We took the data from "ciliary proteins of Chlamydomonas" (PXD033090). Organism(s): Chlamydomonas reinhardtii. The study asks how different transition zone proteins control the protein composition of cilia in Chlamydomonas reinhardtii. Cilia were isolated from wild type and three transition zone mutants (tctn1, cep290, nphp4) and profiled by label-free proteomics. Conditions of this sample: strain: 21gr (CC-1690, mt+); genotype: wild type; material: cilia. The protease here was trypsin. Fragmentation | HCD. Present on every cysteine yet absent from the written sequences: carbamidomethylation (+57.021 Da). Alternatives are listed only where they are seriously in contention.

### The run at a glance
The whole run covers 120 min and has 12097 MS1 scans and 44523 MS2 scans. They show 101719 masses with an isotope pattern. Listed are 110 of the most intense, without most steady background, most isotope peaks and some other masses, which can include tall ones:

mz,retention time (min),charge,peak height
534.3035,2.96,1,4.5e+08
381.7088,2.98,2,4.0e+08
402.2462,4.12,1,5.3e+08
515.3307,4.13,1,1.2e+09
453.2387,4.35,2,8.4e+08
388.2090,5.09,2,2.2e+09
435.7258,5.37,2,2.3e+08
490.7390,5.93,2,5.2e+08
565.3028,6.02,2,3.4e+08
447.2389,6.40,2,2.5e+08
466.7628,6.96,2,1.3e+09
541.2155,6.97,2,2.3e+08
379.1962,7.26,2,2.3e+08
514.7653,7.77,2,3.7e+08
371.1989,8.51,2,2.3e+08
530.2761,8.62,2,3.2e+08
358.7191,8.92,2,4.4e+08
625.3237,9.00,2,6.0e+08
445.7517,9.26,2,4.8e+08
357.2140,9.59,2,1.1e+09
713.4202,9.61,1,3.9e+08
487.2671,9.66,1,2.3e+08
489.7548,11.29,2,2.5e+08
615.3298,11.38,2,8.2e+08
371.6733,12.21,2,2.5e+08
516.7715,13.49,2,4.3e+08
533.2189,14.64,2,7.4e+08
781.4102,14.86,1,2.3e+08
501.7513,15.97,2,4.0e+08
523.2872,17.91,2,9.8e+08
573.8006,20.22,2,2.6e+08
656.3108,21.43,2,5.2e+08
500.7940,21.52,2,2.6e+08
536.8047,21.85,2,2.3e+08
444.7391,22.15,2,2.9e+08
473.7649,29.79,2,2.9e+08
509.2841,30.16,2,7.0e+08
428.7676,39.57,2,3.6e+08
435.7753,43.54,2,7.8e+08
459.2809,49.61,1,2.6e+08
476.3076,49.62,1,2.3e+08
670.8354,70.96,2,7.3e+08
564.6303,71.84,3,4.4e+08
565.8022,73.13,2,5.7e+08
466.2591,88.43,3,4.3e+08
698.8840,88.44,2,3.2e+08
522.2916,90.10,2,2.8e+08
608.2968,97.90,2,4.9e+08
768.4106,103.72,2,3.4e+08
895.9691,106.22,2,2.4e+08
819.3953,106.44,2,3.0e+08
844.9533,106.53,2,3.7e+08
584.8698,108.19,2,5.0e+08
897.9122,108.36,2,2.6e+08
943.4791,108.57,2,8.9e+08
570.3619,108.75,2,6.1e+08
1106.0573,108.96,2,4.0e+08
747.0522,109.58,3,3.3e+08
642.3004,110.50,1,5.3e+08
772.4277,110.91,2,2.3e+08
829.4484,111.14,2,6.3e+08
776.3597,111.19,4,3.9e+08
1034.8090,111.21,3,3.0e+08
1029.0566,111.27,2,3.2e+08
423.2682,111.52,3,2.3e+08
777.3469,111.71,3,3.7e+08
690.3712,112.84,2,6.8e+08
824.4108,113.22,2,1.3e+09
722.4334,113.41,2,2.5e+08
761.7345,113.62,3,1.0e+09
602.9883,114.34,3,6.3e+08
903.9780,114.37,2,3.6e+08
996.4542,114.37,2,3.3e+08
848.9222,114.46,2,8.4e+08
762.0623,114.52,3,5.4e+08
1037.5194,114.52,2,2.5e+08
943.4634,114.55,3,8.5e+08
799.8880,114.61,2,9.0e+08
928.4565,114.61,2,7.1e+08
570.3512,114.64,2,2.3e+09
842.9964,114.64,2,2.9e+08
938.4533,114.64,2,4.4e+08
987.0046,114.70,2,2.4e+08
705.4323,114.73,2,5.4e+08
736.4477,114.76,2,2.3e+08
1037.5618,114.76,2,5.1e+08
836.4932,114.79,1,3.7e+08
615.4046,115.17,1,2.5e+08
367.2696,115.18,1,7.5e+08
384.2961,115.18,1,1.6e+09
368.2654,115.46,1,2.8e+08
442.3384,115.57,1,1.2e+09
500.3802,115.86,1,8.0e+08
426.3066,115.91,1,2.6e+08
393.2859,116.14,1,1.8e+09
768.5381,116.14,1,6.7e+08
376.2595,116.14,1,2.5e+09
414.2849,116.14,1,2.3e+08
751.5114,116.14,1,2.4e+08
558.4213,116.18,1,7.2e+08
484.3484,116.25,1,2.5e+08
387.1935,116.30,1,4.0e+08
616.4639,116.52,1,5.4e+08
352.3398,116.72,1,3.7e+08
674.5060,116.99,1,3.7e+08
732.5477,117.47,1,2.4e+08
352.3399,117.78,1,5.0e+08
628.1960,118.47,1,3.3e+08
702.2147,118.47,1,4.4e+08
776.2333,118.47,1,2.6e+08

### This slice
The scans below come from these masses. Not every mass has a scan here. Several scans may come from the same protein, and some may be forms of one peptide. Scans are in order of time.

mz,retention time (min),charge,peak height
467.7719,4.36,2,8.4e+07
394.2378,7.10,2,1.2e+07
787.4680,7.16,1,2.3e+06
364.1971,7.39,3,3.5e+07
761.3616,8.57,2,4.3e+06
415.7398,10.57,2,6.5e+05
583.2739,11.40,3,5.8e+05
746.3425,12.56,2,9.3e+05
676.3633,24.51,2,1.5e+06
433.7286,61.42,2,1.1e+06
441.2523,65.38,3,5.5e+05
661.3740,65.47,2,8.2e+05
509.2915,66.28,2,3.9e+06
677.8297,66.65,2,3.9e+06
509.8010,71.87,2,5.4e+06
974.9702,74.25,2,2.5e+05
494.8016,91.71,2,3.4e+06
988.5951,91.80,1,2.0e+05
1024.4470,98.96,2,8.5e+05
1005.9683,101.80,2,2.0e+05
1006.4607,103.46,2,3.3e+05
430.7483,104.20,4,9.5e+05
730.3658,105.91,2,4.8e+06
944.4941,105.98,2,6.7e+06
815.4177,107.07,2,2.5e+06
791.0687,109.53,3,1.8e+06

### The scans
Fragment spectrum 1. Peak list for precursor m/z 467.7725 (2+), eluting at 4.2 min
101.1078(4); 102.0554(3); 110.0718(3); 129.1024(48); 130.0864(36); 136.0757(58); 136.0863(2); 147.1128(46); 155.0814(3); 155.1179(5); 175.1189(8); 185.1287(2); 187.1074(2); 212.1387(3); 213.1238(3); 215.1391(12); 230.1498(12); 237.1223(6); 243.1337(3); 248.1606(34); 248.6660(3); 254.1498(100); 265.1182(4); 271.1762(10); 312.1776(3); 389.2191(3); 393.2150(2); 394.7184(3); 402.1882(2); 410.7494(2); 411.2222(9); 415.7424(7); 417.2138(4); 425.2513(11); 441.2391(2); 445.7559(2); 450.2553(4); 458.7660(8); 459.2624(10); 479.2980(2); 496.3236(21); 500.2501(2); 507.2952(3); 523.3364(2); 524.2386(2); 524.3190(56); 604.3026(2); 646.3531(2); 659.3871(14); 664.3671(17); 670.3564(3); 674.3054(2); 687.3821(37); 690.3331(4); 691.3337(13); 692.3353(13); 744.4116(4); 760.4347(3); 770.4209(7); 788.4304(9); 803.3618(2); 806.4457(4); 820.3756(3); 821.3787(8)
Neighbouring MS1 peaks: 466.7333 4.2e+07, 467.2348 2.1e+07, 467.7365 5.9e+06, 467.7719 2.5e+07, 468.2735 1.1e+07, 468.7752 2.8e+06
Peak labels: nothing assigned
Candidate: no reliable match

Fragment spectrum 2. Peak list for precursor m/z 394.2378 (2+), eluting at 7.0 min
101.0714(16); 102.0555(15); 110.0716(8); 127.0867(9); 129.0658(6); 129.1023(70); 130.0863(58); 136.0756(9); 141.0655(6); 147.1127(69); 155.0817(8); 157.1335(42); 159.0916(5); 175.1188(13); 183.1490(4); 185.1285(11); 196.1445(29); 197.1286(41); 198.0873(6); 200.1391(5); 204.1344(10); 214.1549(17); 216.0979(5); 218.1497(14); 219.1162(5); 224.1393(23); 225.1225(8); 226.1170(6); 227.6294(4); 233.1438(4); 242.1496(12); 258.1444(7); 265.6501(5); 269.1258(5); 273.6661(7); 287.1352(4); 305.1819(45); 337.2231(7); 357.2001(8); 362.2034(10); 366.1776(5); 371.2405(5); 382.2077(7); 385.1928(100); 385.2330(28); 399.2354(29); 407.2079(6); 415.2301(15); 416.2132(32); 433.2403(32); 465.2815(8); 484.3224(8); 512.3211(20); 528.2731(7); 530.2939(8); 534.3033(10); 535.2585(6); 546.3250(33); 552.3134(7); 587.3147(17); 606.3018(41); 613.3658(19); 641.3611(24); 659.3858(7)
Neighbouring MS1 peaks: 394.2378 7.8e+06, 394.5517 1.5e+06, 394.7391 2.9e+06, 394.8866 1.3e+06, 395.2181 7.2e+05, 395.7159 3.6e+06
Peak labels: y(1) +K 147.1127, y(2) +A 218.1497, y(3) +S 305.1819, y(4) +Q 433.2403, y(5) +I 546.3250, y(5)++ 273.6661, b(2) +QL 242.1496, b(6) 641.3611, y(1)-H2O 129.1023, y(1)-NH3 130.0863, y(2)-H2O 200.1391, y(4)-H2O 415.2301, y(4)-NH3 416.2132, b(2)-H2O 224.1393, b(2)-NH3 225.1225, b(3)-H2O 337.2231, b(4)-H2O 465.2815, b(5)-H2O 552.3134, a(1) 101.0714, a(2) 214.1549, a(6) 613.3658, parent-H2O++ 385.2330, int. QS-H2O 198.0873, int. QS 216.0979, int. QSA-H2O 269.1258, int. QSA 287.1352
Candidate: QLIQSAK
Confidence: probable
Looks chimeric with: RGGNPLGPAGTGK, charge 3, m/z 394.55; its peaks: y(2) 204.1344, y(4) 362.2034, b(4) 385.1928, y(6) 530.2939, y(7) 587.3147

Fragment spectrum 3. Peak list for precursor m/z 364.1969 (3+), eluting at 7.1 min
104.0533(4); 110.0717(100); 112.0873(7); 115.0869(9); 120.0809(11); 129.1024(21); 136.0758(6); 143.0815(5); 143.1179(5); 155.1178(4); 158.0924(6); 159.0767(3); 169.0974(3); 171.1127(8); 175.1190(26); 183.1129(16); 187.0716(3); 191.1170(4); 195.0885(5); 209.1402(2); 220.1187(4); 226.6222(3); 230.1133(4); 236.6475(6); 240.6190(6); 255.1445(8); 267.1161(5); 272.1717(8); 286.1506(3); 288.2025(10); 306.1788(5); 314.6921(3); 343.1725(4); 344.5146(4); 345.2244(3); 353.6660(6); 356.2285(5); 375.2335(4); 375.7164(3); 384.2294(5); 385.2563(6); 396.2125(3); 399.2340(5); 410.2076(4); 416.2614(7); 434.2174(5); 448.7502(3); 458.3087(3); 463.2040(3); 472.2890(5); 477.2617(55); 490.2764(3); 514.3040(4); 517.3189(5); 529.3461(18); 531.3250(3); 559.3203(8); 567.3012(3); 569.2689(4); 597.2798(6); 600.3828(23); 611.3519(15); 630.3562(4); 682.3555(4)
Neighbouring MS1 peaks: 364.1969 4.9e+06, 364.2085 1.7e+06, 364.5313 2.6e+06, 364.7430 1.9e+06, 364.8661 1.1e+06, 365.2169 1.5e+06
Peak labels: nothing assigned
Candidate: unknown

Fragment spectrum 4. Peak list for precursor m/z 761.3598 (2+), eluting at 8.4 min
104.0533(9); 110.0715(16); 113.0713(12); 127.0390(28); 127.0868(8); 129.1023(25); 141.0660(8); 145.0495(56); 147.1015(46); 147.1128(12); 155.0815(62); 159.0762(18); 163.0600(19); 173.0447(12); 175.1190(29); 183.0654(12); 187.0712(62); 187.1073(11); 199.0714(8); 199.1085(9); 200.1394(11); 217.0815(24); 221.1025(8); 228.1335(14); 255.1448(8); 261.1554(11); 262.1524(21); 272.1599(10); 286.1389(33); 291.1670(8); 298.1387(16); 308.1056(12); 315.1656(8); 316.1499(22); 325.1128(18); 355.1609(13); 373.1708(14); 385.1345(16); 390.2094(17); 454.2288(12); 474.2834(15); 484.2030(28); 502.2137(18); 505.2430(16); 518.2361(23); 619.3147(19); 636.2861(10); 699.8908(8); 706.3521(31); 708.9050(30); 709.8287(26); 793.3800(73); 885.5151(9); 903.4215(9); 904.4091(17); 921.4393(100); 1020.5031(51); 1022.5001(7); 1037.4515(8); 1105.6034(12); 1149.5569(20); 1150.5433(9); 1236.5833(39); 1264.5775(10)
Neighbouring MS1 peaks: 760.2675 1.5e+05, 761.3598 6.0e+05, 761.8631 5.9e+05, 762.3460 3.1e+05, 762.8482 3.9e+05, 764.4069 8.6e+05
Peak labels: y(1) +R 175.1190, y(2) +S 262.1524, y(3) +Q 390.2094, y(5) +TQ 619.3147, y(6) +S 706.3521, y(7) +S 793.3800, y(8) +Q 921.4393, y(9) +V 1020.5031, y(10) +E 1149.5569, y(11) +S 1236.5833, b(2) +GE 187.0712, b(3) +V 286.1389, b(4) +S 373.1708, b(5) +E 502.2137, y(8)-NH3 904.4091, b(4)-H2O 355.1609, b(5)-H2O 484.2030, a(2) 159.0762, int. VS 187.1073, int. SE-H2O 199.0714, int. VQ-CO 200.1394, int. SE 217.0815, int. VQ 228.1335, int. EVS-H2O 298.1387, int. VQS 315.1656, int. EVS 316.1499
Candidate: GEVSEVQSSTQQSR
Confidence: confident

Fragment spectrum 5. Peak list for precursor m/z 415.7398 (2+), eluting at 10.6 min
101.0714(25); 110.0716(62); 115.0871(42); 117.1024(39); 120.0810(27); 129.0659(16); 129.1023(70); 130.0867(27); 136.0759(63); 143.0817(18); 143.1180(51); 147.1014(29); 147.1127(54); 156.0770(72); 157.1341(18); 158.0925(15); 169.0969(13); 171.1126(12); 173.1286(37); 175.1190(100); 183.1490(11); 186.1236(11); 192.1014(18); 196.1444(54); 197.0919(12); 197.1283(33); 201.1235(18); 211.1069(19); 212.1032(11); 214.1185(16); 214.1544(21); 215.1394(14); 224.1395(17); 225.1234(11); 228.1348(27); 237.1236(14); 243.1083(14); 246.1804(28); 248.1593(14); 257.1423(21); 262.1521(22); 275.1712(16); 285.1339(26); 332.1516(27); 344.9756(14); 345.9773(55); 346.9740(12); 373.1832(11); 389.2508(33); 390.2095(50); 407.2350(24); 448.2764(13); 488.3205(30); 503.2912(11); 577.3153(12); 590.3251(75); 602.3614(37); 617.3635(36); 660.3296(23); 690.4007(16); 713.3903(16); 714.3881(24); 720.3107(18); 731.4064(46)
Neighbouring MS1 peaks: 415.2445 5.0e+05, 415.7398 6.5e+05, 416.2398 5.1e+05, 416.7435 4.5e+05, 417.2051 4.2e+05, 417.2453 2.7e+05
Peak labels: y(1) +R 175.1190, y(3) +LT 389.2508, y(4) +V 488.3205, y(5) +E 617.3635, y(6) +N 731.4064, b(2) +VN 214.1185, y(1)-NH3 158.0925, y(6)-H2O 713.3903, b(2)-NH3 197.0919, a(2) 186.1236
Candidate: VNEVLTR
Confidence: confident

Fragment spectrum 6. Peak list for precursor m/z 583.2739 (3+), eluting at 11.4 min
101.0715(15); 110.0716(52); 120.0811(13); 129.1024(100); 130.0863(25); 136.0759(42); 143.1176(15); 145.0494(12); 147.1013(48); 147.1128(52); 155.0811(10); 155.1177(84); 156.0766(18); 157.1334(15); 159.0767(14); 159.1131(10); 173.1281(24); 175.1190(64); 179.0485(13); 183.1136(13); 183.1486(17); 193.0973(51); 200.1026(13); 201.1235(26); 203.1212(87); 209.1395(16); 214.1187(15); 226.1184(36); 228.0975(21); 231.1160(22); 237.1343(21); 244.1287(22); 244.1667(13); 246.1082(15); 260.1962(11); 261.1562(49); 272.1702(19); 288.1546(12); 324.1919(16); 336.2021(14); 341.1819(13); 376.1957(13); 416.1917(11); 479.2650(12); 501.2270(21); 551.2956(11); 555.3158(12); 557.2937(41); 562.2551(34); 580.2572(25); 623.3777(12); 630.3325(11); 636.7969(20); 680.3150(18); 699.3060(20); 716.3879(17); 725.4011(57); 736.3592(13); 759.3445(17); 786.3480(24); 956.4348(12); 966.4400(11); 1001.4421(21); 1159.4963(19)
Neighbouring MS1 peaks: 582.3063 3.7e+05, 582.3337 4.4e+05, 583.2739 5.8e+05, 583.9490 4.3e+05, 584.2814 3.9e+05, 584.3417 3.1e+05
Peak labels: y(1) +R 175.1190, y(4) +SGG 376.1957, y(6) +GE 562.2551, y(7) +H 699.3060, y(8) +S 786.3480, y(10) +SQ 1001.4421, y(10)++ 501.2270, y(12) +SA 1159.4963, y(12)++ 580.2572, y(13)++ +L 636.7969, y(14)++ +S 680.3150, y(16)++ +SA 759.3445, b(2) +VM 231.1160, a(2) 203.1212, int. SAS-H2O 228.0975, int. SAS 246.1082, int. SLS 288.1546, imm Q 101.0715, imm H 110.0716
Candidate: VMSASLSASQSHGESGGR
Confidence: confident

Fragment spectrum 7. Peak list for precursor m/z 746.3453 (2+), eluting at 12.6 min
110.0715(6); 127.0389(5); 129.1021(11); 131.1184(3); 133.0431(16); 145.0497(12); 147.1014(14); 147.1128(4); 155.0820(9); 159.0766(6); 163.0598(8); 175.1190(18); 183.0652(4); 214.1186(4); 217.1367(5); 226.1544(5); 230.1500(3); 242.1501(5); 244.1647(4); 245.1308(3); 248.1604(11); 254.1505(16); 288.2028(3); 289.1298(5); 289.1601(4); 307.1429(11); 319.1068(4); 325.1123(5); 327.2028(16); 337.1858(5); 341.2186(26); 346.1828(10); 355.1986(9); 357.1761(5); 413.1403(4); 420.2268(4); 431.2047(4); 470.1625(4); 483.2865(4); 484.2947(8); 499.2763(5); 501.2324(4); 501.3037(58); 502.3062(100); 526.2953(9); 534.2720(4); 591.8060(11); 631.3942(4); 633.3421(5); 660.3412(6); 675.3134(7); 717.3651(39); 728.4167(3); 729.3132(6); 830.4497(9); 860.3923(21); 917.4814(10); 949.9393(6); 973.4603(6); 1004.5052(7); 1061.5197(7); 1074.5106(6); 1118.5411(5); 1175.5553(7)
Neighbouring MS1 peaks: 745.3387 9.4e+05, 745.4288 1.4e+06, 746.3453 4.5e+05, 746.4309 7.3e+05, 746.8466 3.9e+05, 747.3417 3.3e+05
Peak labels: y(1) +R 175.1190, y(3) +GG 289.1601, y(4) +G 346.1828, y(8) 660.3412, y(9) +G 717.3651, y(10) +I 830.4497, y(11) +S 917.4814, y(12) +S 1004.5052, y(13) +G 1061.5197, y(14) +G 1118.5411, y(15) +G 1175.5553, b(6)-H2O 413.1403, b(7)-H2O 470.1625
Candidate: SDGGGGGSSIGGGSIGGGR
Confidence: confident

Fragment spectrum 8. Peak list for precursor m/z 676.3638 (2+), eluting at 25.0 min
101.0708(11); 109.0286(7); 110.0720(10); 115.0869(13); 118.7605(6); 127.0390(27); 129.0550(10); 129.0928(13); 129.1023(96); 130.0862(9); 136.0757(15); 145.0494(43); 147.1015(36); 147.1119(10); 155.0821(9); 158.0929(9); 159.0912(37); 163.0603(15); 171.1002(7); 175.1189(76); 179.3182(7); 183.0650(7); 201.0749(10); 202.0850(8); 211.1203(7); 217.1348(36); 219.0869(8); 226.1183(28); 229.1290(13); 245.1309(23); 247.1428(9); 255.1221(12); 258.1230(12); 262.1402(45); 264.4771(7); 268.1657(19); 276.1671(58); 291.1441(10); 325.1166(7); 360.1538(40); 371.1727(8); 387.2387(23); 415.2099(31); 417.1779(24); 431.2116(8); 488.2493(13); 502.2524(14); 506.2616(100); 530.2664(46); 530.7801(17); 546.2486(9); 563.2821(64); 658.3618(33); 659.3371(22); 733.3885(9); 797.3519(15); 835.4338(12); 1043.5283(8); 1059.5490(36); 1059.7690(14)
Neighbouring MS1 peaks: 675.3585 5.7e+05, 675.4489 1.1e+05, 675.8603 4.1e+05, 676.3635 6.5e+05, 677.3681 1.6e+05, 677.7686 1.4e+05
Peak labels: nothing assigned
Candidate: no peptide assigned

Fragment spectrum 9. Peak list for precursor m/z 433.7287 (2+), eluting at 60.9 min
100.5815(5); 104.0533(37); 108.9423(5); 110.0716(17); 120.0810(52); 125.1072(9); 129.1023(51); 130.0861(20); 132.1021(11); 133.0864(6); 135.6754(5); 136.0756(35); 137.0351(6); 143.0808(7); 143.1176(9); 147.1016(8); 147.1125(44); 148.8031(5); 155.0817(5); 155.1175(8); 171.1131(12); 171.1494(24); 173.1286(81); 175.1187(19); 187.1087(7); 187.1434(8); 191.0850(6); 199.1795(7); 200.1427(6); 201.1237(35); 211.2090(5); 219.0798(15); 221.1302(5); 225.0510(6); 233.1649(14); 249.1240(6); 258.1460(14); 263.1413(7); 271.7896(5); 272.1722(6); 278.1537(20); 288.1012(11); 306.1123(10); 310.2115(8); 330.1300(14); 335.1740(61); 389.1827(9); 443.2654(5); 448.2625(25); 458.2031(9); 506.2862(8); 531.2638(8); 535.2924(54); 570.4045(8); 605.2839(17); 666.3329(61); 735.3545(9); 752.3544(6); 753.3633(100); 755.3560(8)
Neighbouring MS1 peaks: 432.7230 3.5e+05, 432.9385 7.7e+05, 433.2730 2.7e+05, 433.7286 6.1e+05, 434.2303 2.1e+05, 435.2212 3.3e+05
Peak labels: y(1) +K 147.1125, y(2) +M 278.1537, y(3) +G 335.1740, y(4) +L 448.2625, y(5) +S 535.2924, y(6) +M 666.3329, y(7) +S 753.3633, b(2) +LS 201.1237, y(1)-H2O 129.1023, y(1)-NH3 130.0861, y(7)-H2O 735.3545, a(2) 173.1286, int. LG-CO 143.1176, int. LG 171.1131, int. SM-CO 191.0850, int. SM 219.0798, int. SLG 258.1460, int. SMS-H2O 288.1012, int. SMS 306.1123, int. MSLG 389.1827, imm M 104.0533
Candidate: LSMSLGMK
Confidence: confident

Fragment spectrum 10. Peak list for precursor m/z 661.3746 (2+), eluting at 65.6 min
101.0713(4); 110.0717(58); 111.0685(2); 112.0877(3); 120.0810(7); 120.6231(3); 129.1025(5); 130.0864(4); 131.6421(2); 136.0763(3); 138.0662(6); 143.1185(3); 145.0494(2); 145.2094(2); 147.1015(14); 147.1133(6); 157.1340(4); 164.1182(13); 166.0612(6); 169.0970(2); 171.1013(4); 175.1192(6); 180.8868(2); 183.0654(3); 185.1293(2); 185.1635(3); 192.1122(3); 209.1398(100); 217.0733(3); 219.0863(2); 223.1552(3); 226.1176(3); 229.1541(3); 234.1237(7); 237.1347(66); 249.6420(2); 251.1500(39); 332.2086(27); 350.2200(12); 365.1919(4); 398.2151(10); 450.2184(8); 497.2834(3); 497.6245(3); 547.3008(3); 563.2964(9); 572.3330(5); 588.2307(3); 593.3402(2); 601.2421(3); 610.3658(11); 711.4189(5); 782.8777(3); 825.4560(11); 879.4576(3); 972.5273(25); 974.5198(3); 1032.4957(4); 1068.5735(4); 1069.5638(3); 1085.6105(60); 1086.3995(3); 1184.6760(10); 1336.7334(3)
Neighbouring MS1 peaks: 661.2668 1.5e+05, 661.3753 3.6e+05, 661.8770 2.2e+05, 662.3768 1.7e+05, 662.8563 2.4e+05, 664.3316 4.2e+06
Peak labels: y(2) +PL 229.1541, y(5) +PQR 610.3658, y(6) +T 711.4189, y(7) +N 825.4560, y(8) +F 972.5273, y(9) +I 1085.6105, y(10) +V 1184.6760, b(2) +HV 237.1347, b(3) +I 350.2200, b(4) +F 497.2834, b(9)++ 547.3008, y(5)-NH3 593.3402, y(9)-NH3 1068.5735, b(3)-H2O 332.2086, a(2) 209.1398, int. PQ 226.1176, imm Q 101.0713, imm H 110.0717, imm R-NH3 112.0877, imm F 120.0810
Candidate: HVIFNTPQRPL
Confidence: confident

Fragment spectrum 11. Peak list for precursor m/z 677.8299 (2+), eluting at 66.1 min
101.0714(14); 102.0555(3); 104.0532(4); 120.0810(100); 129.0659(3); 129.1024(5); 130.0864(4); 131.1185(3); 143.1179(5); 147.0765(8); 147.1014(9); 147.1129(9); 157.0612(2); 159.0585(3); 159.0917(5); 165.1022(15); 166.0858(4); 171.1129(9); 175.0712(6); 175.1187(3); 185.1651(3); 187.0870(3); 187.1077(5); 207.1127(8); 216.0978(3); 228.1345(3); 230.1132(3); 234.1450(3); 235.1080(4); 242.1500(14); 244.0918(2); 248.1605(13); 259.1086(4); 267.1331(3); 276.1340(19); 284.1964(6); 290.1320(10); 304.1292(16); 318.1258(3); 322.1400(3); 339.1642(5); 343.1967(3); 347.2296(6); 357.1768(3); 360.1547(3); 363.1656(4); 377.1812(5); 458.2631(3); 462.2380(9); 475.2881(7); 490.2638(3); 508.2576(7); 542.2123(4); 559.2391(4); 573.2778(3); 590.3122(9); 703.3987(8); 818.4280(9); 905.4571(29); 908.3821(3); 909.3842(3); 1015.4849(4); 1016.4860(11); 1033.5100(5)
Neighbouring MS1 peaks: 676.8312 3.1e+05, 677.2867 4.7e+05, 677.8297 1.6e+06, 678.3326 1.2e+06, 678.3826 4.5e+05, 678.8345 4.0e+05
Peak labels: y(1) +K 147.1129, y(2) +T 248.1605, y(3) +V 347.2296, y(4) +Q 475.2881, y(5) +D 590.3122, y(6) +L 703.3987, y(7) +D 818.4280, y(8) +S 905.4571, y(9) +Q 1033.5100, b(2) +SS 175.0712, b(3) +F 322.1400, y(1)-H2O 129.1024, y(1)-NH3 130.0864, y(4)-NH3 458.2631, y(6)-H2O++ 343.1967, y(9)-NH3 1016.4860, y(9)-H2O++ 508.2576, b(2)-H2O 157.0612, b(3)-H2O 304.1292, a(2) 147.0765, int. SF-CO 207.1127, int. QS 216.0978, int. QV 228.1345, int. SF 235.1080, int. DQ 244.0918, int. FQ 276.1340, int. LDQ 357.1768, int. SFQ 363.1656, imm Q 101.0714, imm F 120.0810
Candidate: SSFQSDLDQVTK
Confidence: confident

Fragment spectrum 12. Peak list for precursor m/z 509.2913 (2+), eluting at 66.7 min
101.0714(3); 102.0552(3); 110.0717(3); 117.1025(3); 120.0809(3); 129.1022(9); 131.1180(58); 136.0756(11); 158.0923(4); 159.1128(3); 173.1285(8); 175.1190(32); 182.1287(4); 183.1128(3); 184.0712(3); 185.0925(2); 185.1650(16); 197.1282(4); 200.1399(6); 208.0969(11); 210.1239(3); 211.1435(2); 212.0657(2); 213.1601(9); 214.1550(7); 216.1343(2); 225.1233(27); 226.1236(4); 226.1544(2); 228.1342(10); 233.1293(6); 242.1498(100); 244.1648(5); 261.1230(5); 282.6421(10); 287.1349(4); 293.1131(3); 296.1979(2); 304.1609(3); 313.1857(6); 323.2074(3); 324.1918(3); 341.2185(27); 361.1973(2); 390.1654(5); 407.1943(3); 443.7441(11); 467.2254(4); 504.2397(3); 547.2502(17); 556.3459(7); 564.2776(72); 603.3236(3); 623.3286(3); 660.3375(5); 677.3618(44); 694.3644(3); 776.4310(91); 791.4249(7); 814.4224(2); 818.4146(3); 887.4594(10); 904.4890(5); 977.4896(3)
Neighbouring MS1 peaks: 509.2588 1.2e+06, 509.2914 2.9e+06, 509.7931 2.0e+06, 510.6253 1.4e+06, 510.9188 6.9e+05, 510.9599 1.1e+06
Peak labels: y(1) +R 175.1190, y(2) +E 304.1609, y(3) +Y 467.2254, y(4) +P 564.2776, y(4)++ 282.6421, y(5) +L 677.3618, y(6) +V 776.4310, y(7) +Q 904.4890, b(2) +LQ 242.1498, b(3) +V 341.2185, y(1)-NH3 158.0923, y(2)-NH3 287.1349, y(4)-NH3 547.2502, y(5)-NH3 660.3375, y(7)-NH3 887.4594, y(7)-H2O++ 443.7441, b(2)-NH3 225.1233, b(3)-H2O 323.2074, b(3)-NH3 324.1918, a(2) 214.1550, int. VL-CO 185.1650, int. QV-CO 200.1399, int. LP 211.1435, int. VL 213.1601, int. QV 228.1342, int. PY-CO 233.1293, int. PY 261.1230, int. YE 293.1131, int. PYE 390.1654, imm Q 101.0714, imm E 102.0552, imm Y 136.0756
Candidate: LQVLPYER
Confidence: confident

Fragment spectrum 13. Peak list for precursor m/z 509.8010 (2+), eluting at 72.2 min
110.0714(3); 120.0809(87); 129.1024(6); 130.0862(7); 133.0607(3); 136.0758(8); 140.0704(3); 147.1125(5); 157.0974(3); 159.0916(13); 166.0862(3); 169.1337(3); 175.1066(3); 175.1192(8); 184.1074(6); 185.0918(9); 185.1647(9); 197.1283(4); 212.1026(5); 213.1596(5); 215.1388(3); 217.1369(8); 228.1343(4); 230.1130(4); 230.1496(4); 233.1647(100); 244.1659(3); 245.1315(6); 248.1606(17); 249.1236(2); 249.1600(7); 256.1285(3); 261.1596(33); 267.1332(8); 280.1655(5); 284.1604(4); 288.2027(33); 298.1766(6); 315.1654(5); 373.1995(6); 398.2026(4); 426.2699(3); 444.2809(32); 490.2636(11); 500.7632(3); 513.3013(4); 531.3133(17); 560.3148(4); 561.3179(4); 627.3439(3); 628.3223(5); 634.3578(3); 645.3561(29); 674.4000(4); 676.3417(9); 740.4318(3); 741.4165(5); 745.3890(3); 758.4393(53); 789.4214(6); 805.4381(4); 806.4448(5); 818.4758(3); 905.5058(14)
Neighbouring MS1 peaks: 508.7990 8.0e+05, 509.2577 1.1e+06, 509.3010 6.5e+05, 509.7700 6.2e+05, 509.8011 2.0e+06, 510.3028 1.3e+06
Peak labels: y(1) +K 147.1125, y(2) +T 248.1606, y(4) +PV 444.2809, y(5) +S 531.3133, y(6) +N 645.3561, y(7) +L 758.4393, y(8) +F 905.5058, b(2) +LF 261.1596, y(1)-H2O 129.1024, y(1)-NH3 130.0862, y(2)-H2O 230.1496, y(4)-H2O 426.2699, y(5)-H2O 513.3013, y(6)-H2O 627.3439, y(7)-H2O 740.4318, y(7)-NH3 741.4165, a(2) 233.1647, int. SP-CO 157.0974, int. PV-CO 169.1337, int. SP 185.0918, int. PV 197.1283, int. LN 228.1343, int. PVT-H2O 280.1655, int. SPV 284.1604, int. PVT 298.1766, int. LNS 315.1654, int. NSPV 398.2026, imm F 120.0809
Candidate: LFLNSPVTK
Confidence: confident

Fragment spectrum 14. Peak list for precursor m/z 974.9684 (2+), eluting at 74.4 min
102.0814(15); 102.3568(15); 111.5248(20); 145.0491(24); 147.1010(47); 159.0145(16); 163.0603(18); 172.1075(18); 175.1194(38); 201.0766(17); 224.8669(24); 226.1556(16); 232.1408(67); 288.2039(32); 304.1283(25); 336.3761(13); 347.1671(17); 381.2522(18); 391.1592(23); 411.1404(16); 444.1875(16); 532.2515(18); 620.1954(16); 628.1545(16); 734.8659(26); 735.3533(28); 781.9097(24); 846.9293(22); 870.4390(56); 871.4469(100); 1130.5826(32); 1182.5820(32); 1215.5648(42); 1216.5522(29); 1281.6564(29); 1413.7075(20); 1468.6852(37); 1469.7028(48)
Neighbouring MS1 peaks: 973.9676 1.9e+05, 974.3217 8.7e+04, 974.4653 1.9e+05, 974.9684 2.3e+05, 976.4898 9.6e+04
Peak labels: nothing assigned
Candidate: none found

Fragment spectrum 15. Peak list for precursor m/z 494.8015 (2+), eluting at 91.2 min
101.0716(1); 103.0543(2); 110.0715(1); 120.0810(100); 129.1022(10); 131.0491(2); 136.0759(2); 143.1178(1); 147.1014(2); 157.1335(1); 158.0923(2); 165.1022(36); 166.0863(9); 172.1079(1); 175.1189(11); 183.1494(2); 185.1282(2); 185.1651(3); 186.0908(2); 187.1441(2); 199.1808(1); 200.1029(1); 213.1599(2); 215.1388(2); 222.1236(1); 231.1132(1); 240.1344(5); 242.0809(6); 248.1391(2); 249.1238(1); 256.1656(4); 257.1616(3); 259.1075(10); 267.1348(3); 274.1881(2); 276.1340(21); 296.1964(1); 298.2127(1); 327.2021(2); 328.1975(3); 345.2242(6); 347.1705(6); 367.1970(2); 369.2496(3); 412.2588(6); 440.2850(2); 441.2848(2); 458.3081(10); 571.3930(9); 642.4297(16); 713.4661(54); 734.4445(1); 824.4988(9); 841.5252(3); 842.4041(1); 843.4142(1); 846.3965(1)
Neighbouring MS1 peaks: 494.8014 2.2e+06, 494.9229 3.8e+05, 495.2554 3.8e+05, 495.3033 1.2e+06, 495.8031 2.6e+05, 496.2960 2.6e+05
Peak labels: y(1) +R 175.1189, y(2) +V 274.1881, y(3) +A 345.2242, y(4) +L 458.3081, y(5) +L 571.3930, y(6) +A 642.4297, y(7) +A 713.4661, y(8) +Q 841.5252, b(2) +FQ 276.1340, b(3) +A 347.1705, y(1)-NH3 158.0923, y(2)-NH3 257.1616, y(3)-NH3 328.1975, y(4)-NH3 441.2848, y(8)-NH3 824.4988, b(2)-NH3 259.1075, a(2) 248.1391, int. AL-CO 157.1335, int. QA-CO 172.1079, int. AL 185.1282, int. QA 200.1029, int. AAL 256.1656, int. ALL 298.2127, int. AALL 369.2496, imm Q 101.0716, imm F 120.0810
Candidate: FQAALLAVR
Confidence: confident

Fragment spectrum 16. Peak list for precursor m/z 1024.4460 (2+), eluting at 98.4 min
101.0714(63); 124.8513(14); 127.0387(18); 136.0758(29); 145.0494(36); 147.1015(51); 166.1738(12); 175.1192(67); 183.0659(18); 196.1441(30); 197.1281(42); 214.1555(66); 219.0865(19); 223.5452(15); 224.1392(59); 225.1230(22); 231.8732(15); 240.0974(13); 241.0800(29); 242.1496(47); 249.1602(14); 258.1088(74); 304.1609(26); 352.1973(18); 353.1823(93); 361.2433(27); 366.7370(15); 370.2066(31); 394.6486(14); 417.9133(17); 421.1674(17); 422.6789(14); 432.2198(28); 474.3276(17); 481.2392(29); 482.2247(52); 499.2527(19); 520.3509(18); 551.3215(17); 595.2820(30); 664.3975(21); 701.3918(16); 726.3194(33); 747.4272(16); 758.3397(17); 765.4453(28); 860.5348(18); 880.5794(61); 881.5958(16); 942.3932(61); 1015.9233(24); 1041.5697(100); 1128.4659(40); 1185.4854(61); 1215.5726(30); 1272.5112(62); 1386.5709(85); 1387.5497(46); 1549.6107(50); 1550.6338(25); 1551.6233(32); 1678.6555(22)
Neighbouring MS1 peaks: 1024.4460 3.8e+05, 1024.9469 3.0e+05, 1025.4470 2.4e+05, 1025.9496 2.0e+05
Peak labels: y(1) +R 175.1192, y(2) +E 304.1609, y(3) +Q 432.2198, y(4) +Y 595.2820, y(5) +M 726.3194, y(7) +SE 942.3932, y(8) +W 1128.4659, y(9) +G 1185.4854, y(10) +S 1272.5112, y(11) +N 1386.5709, y(12) +Y 1549.6107, y(13) +E 1678.6555, b(2) +QL 242.1496, b(3) +Q 370.2066, b(4) +E 499.2527, b(2)-H2O 224.1392, b(2)-NH3 225.1230, b(3)-H2O 352.1973, b(3)-NH3 353.1823, b(4)-H2O 481.2392, b(4)-NH3 482.2247, b(6)-H2O 758.3397, a(1) 101.0714, a(2) 214.1555, parent-NH3++ 1015.9233, int. QE-H2O 240.0974, int. QE 258.1088, int. QEY 421.1674, imm Y 136.0758
Candidate: QLQEYNSGWSEMYQER
Confidence: confident

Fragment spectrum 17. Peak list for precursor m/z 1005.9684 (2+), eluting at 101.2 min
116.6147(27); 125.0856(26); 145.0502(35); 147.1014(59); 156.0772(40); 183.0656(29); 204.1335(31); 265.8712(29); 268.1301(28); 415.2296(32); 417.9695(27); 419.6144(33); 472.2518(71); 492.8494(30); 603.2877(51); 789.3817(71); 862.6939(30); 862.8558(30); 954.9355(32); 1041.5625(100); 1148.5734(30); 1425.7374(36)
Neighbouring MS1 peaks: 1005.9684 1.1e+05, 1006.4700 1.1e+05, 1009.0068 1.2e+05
Peak labels: y(2) +GK 204.1335, y(4) +PN 415.2296, y(5) +G 472.2518, y(6) +M 603.2877, y(8) +SV 789.3817
Candidate: MPSTSADAQYAVSVMGPNGK
Confidence: probable

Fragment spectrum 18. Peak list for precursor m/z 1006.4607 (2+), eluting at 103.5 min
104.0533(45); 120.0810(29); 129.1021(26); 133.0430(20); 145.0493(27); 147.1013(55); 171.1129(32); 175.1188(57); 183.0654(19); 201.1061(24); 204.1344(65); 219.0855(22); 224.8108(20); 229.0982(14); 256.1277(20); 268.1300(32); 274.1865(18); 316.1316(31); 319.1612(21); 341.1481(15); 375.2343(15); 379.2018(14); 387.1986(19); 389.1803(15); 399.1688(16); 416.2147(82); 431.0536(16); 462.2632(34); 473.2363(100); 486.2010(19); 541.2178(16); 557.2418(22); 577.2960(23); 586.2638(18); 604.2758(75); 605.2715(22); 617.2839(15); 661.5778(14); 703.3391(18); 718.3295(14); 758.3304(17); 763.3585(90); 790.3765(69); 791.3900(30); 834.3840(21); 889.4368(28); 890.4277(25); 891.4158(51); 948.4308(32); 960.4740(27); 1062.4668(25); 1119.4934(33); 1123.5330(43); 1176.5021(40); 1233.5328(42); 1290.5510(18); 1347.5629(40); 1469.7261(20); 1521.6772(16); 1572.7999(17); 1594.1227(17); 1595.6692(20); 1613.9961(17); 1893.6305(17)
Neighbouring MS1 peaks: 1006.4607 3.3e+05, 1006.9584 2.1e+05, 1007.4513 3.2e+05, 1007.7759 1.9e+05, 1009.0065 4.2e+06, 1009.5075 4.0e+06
Relative to scan 17, the neutral mass is about 0.98 Da heavier. The peaks in common include scan 17's y(2). Moved by the same mass: scan 17's y(4) to 416.2147, y(5) to 473.2363, y(6) to 604.2758, y(8) to 790.3765.
Peak labels: y(2) +GK 204.1344, y(3) +N(+0.98) 319.1612, y(4) +P 416.2147, y(5) +G 473.2363, y(6) +M 604.2758, y(7) +V 703.3391, y(8) +S 790.3765, y(9) +V 889.4368, y(10) +A 960.4740, y(11) +Y 1123.5330, b(2) +MP 229.0982, b(3) +S 316.1316, y(1)-H2O 129.1021, b(4)-H2O 399.1688, b(5)-H2O 486.2010, b(6)-H2O 557.2418, b(15)-H2O 1521.6772, a(2) 201.1061, imm M 104.0533
Candidate: MPSTSADAQYAVSVMGPN(+0.98)GK
Confidence: confident

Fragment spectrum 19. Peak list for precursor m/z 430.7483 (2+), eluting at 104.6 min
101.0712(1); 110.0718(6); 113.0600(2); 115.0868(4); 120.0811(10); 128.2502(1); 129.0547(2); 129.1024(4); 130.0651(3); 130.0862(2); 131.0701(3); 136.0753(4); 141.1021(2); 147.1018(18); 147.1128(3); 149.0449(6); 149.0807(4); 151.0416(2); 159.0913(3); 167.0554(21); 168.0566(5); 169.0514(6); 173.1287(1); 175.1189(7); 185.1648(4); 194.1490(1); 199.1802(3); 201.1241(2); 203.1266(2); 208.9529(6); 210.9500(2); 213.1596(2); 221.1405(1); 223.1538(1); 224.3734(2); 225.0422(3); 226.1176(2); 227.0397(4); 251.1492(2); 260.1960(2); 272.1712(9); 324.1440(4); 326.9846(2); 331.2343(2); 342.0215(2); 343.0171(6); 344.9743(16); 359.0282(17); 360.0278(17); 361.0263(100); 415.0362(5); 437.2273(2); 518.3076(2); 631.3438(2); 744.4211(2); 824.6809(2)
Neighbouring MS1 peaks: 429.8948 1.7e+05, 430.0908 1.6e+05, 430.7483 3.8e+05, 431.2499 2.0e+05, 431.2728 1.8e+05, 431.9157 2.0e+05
Peak labels: nothing assigned
Candidate: not identified

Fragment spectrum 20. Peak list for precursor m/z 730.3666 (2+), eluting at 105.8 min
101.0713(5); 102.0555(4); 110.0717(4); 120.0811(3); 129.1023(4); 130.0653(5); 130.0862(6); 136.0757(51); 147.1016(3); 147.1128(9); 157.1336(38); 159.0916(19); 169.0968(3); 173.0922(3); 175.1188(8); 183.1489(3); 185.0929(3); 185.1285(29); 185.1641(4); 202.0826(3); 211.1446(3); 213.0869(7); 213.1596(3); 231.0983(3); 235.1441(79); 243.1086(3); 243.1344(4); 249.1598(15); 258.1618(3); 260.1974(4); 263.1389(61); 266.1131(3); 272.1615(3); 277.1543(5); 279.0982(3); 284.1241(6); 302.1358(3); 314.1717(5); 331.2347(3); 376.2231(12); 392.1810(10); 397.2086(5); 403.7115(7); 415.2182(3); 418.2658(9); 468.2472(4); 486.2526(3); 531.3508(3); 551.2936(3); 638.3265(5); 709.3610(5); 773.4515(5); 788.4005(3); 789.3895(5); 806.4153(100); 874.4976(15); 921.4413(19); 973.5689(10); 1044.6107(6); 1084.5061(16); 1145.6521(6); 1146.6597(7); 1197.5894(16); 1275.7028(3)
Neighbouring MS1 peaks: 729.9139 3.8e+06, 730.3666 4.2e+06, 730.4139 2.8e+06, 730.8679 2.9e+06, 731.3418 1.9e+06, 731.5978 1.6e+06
Peak labels: y(1) +R 175.1188, y(4) +TQF 551.2936, y(5) +S 638.3265, y(6) +A 709.3610, y(7) +P 806.4153, y(7)++ 403.7115, y(8) +D 921.4413, y(9) +Y 1084.5061, y(10) +L 1197.5894, b(2) +YV 263.1389, b(3) +L 376.2231, y(7)-H2O 788.4005, y(7)-NH3 789.3895, a(2) 235.1441, int. PA 169.0968, int. DP-CO 185.0929, int. VL-CO 185.1641, int. DP 213.0869, int. VL 213.1596, int. LY-CO 249.1598, int. LY 277.1543, int. YD 279.0982, int. DPA 284.1241, int. LYD 392.1810, imm Q 101.0713, imm F 120.0811, imm Y 136.0757
Candidate: YVLYDPASTQFR
Confidence: confident
Looks chimeric with: ALETAVTNQLSAIK, charge 2, m/z 729.91; its peaks: y(1) 147.1128, b(2) 185.1285, y(2) 260.1974, b(3) 314.1717, y(3) 331.2347, b(4) 415.2182, y(4) 418.2658, b(5) 486.2526, y(5) 531.3508, y(7) 773.4515, y(8) 874.4976, y(9) 973.5689, y(10) 1044.6107, y(11) 1145.6521

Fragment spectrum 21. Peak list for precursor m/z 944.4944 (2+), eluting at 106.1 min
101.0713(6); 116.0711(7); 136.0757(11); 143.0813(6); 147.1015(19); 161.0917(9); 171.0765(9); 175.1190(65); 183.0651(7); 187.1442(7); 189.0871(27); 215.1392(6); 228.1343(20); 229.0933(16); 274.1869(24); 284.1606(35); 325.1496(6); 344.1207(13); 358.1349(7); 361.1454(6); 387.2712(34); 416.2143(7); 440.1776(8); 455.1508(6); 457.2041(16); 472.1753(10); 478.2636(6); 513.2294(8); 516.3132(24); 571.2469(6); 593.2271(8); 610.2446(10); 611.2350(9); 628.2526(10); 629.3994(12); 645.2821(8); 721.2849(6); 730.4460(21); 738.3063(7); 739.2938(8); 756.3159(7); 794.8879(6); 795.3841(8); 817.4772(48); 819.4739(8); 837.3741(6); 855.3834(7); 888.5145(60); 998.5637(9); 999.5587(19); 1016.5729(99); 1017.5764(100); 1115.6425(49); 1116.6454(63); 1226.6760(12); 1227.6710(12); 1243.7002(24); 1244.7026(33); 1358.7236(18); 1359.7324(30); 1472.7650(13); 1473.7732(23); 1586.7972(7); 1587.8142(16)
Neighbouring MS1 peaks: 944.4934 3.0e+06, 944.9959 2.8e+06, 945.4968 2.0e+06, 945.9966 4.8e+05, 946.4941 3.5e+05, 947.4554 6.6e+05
Peak labels: y(1) +R 175.1190, y(2) +V 274.1869, y(3) +L 387.2712, y(4) +E 516.3132, y(5) +L 629.3994, y(6) +T 730.4460, y(7) +S 817.4772, y(8) +A 888.5145, y(9) +Q 1016.5729, y(10) +V 1115.6425, y(11) +Q 1243.7002, y(12) +D 1358.7236, y(13) +N 1472.7650, b(2) +ST 189.0871, b(4) +LN 416.2143, b(6) +ND 645.2821, y(9)-H2O 998.5637, y(11)-NH3 1226.6760, b(2)-H2O 171.0765, b(3)-H2O 284.1606, b(5)-NH3 513.2294, b(6)-NH3 628.2526, b(7)-NH3 756.3159, b(8)-NH3 855.3834, a(2) 161.0917, int. TL-CO 187.1442, int. TL 215.1392, int. LN 228.1343, int. NN 229.0933, int. NND 344.1207, int. NDQ 358.1349, int. LNND 457.2041, int. NNDQ 472.1753, imm Q 101.0713, y(9) M+1 1017.5764, y(10) M+1 1116.6454, y(11)-NH3 M+1 1227.6710, y(11) M+1 1244.7026, y(12) M+1 1359.7324
Candidate: STLNNDQVQASTLELVR
Confidence: confident

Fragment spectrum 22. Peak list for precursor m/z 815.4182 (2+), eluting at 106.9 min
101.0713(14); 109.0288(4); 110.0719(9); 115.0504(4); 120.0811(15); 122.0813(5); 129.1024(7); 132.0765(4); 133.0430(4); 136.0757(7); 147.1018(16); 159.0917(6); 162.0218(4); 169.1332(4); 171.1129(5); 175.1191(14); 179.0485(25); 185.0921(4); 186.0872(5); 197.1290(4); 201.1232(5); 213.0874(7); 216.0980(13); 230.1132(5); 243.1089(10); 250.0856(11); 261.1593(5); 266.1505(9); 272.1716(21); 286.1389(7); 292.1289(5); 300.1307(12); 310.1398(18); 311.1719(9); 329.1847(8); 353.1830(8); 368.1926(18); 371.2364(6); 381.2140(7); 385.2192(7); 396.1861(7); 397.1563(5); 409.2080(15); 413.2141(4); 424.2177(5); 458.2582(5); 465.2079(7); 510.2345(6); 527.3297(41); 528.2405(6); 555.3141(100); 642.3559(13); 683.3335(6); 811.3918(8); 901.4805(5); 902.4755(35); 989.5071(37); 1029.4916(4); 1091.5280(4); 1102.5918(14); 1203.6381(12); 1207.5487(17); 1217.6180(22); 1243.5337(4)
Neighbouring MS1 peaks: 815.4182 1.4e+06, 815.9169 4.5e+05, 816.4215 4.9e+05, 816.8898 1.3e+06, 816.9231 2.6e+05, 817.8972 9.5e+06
Peak labels: y(1) +R 175.1191, y(2) +P 272.1716, y(3) +V 371.2364, y(5) +GV 527.3297, y(6) +N(+0.98) 642.3559, y(8) +PY 902.4755, y(9) +S 989.5071, y(10) +I 1102.5918, y(11) +D 1217.6180, b(2) +GG 115.0504, b(3) +Q 243.1089, b(4) +G 300.1307, b(5) +L 413.2141, b(6) +D 528.2405, b(5)-NH3 396.1861, b(6)-H2O 510.2345, a(5) 385.2192, int. GLD 286.1389, imm Q 101.0713, imm Y 136.0757
Candidate: GGQGLDISPYN(+0.98)GVVPR
Confidence: confident

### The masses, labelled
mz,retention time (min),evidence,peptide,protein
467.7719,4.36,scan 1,unlabelled,-
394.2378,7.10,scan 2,QLIQSAK,DRC10
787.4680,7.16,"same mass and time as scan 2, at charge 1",QLIQSAK,DRC10
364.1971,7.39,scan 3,unlabelled,-
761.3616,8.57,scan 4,GEVSEVQSSTQQSR,DRC10
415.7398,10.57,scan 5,VNEVLTR,Uncharacterized protein (A0A2K3DSU5)
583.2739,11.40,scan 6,VMSASLSASQSHGESGGR,Uncharacterized protein (A0A2K3DSU5)
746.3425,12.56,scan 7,SDGGGGGSSIGGGSIGGGR,Uncharacterized protein (A0A2K3DSU5)
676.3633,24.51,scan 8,unlabelled,-
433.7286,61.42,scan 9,LSMSLGMK,LAO1
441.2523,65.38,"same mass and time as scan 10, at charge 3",HVIFNTPQRPL,LAO1
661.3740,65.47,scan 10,HVIFNTPQRPL,LAO1
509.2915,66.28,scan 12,LQVLPYER,DRC10
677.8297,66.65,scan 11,SSFQSDLDQVTK,DRC10
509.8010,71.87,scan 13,LFLNSPVTK,LAO1
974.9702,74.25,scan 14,unlabelled,-
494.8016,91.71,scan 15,FQAALLAVR,DRC10
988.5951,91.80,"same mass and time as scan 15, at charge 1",FQAALLAVR,DRC10
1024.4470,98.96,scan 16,QLQEYNSGWSEMYQER,DRC10
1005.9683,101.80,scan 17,MPSTSADAQYAVSVMGPNGK,LAO1
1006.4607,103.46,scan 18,MPSTSADAQYAVSVMGPN(+0.98)GK,LAO1
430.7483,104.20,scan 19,unlabelled,-
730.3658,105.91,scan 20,YVLYDPASTQFR,LAO1
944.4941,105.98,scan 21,STLNNDQVQASTLELVR,DRC10
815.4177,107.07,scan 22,GGQGLDISPYN(+0.98)GVVPR,LAO1
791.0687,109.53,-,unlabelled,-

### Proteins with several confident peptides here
- Scans 2, 4, 11, 12, 15, 16 and 21: 7 peptides of Dynein regulatory complex protein 10 (DRC10, A8J0N6). These scans cover residues 54-77, 88-95, 175-188, 204-215, 280-295 and 310-318 of its 356 residues.
- Scans 5, 6 and 7: 3 peptides of Uncharacterized protein (CHLRE_05g236700v5, A0A2K3DSU5). These scans cover residues 27-44, 172-190 and 1275-1281 of its 1644 residues.
- Scans 9, 10, 13, 17, 18, 20 and 22: 6 peptides of L-amino acid oxidase catalytic subunit M[alpha] (LAO1, O04923). These scans cover residues 134-145, 167-183, 187-206, 214-224 and 332-347 of its 560 residues.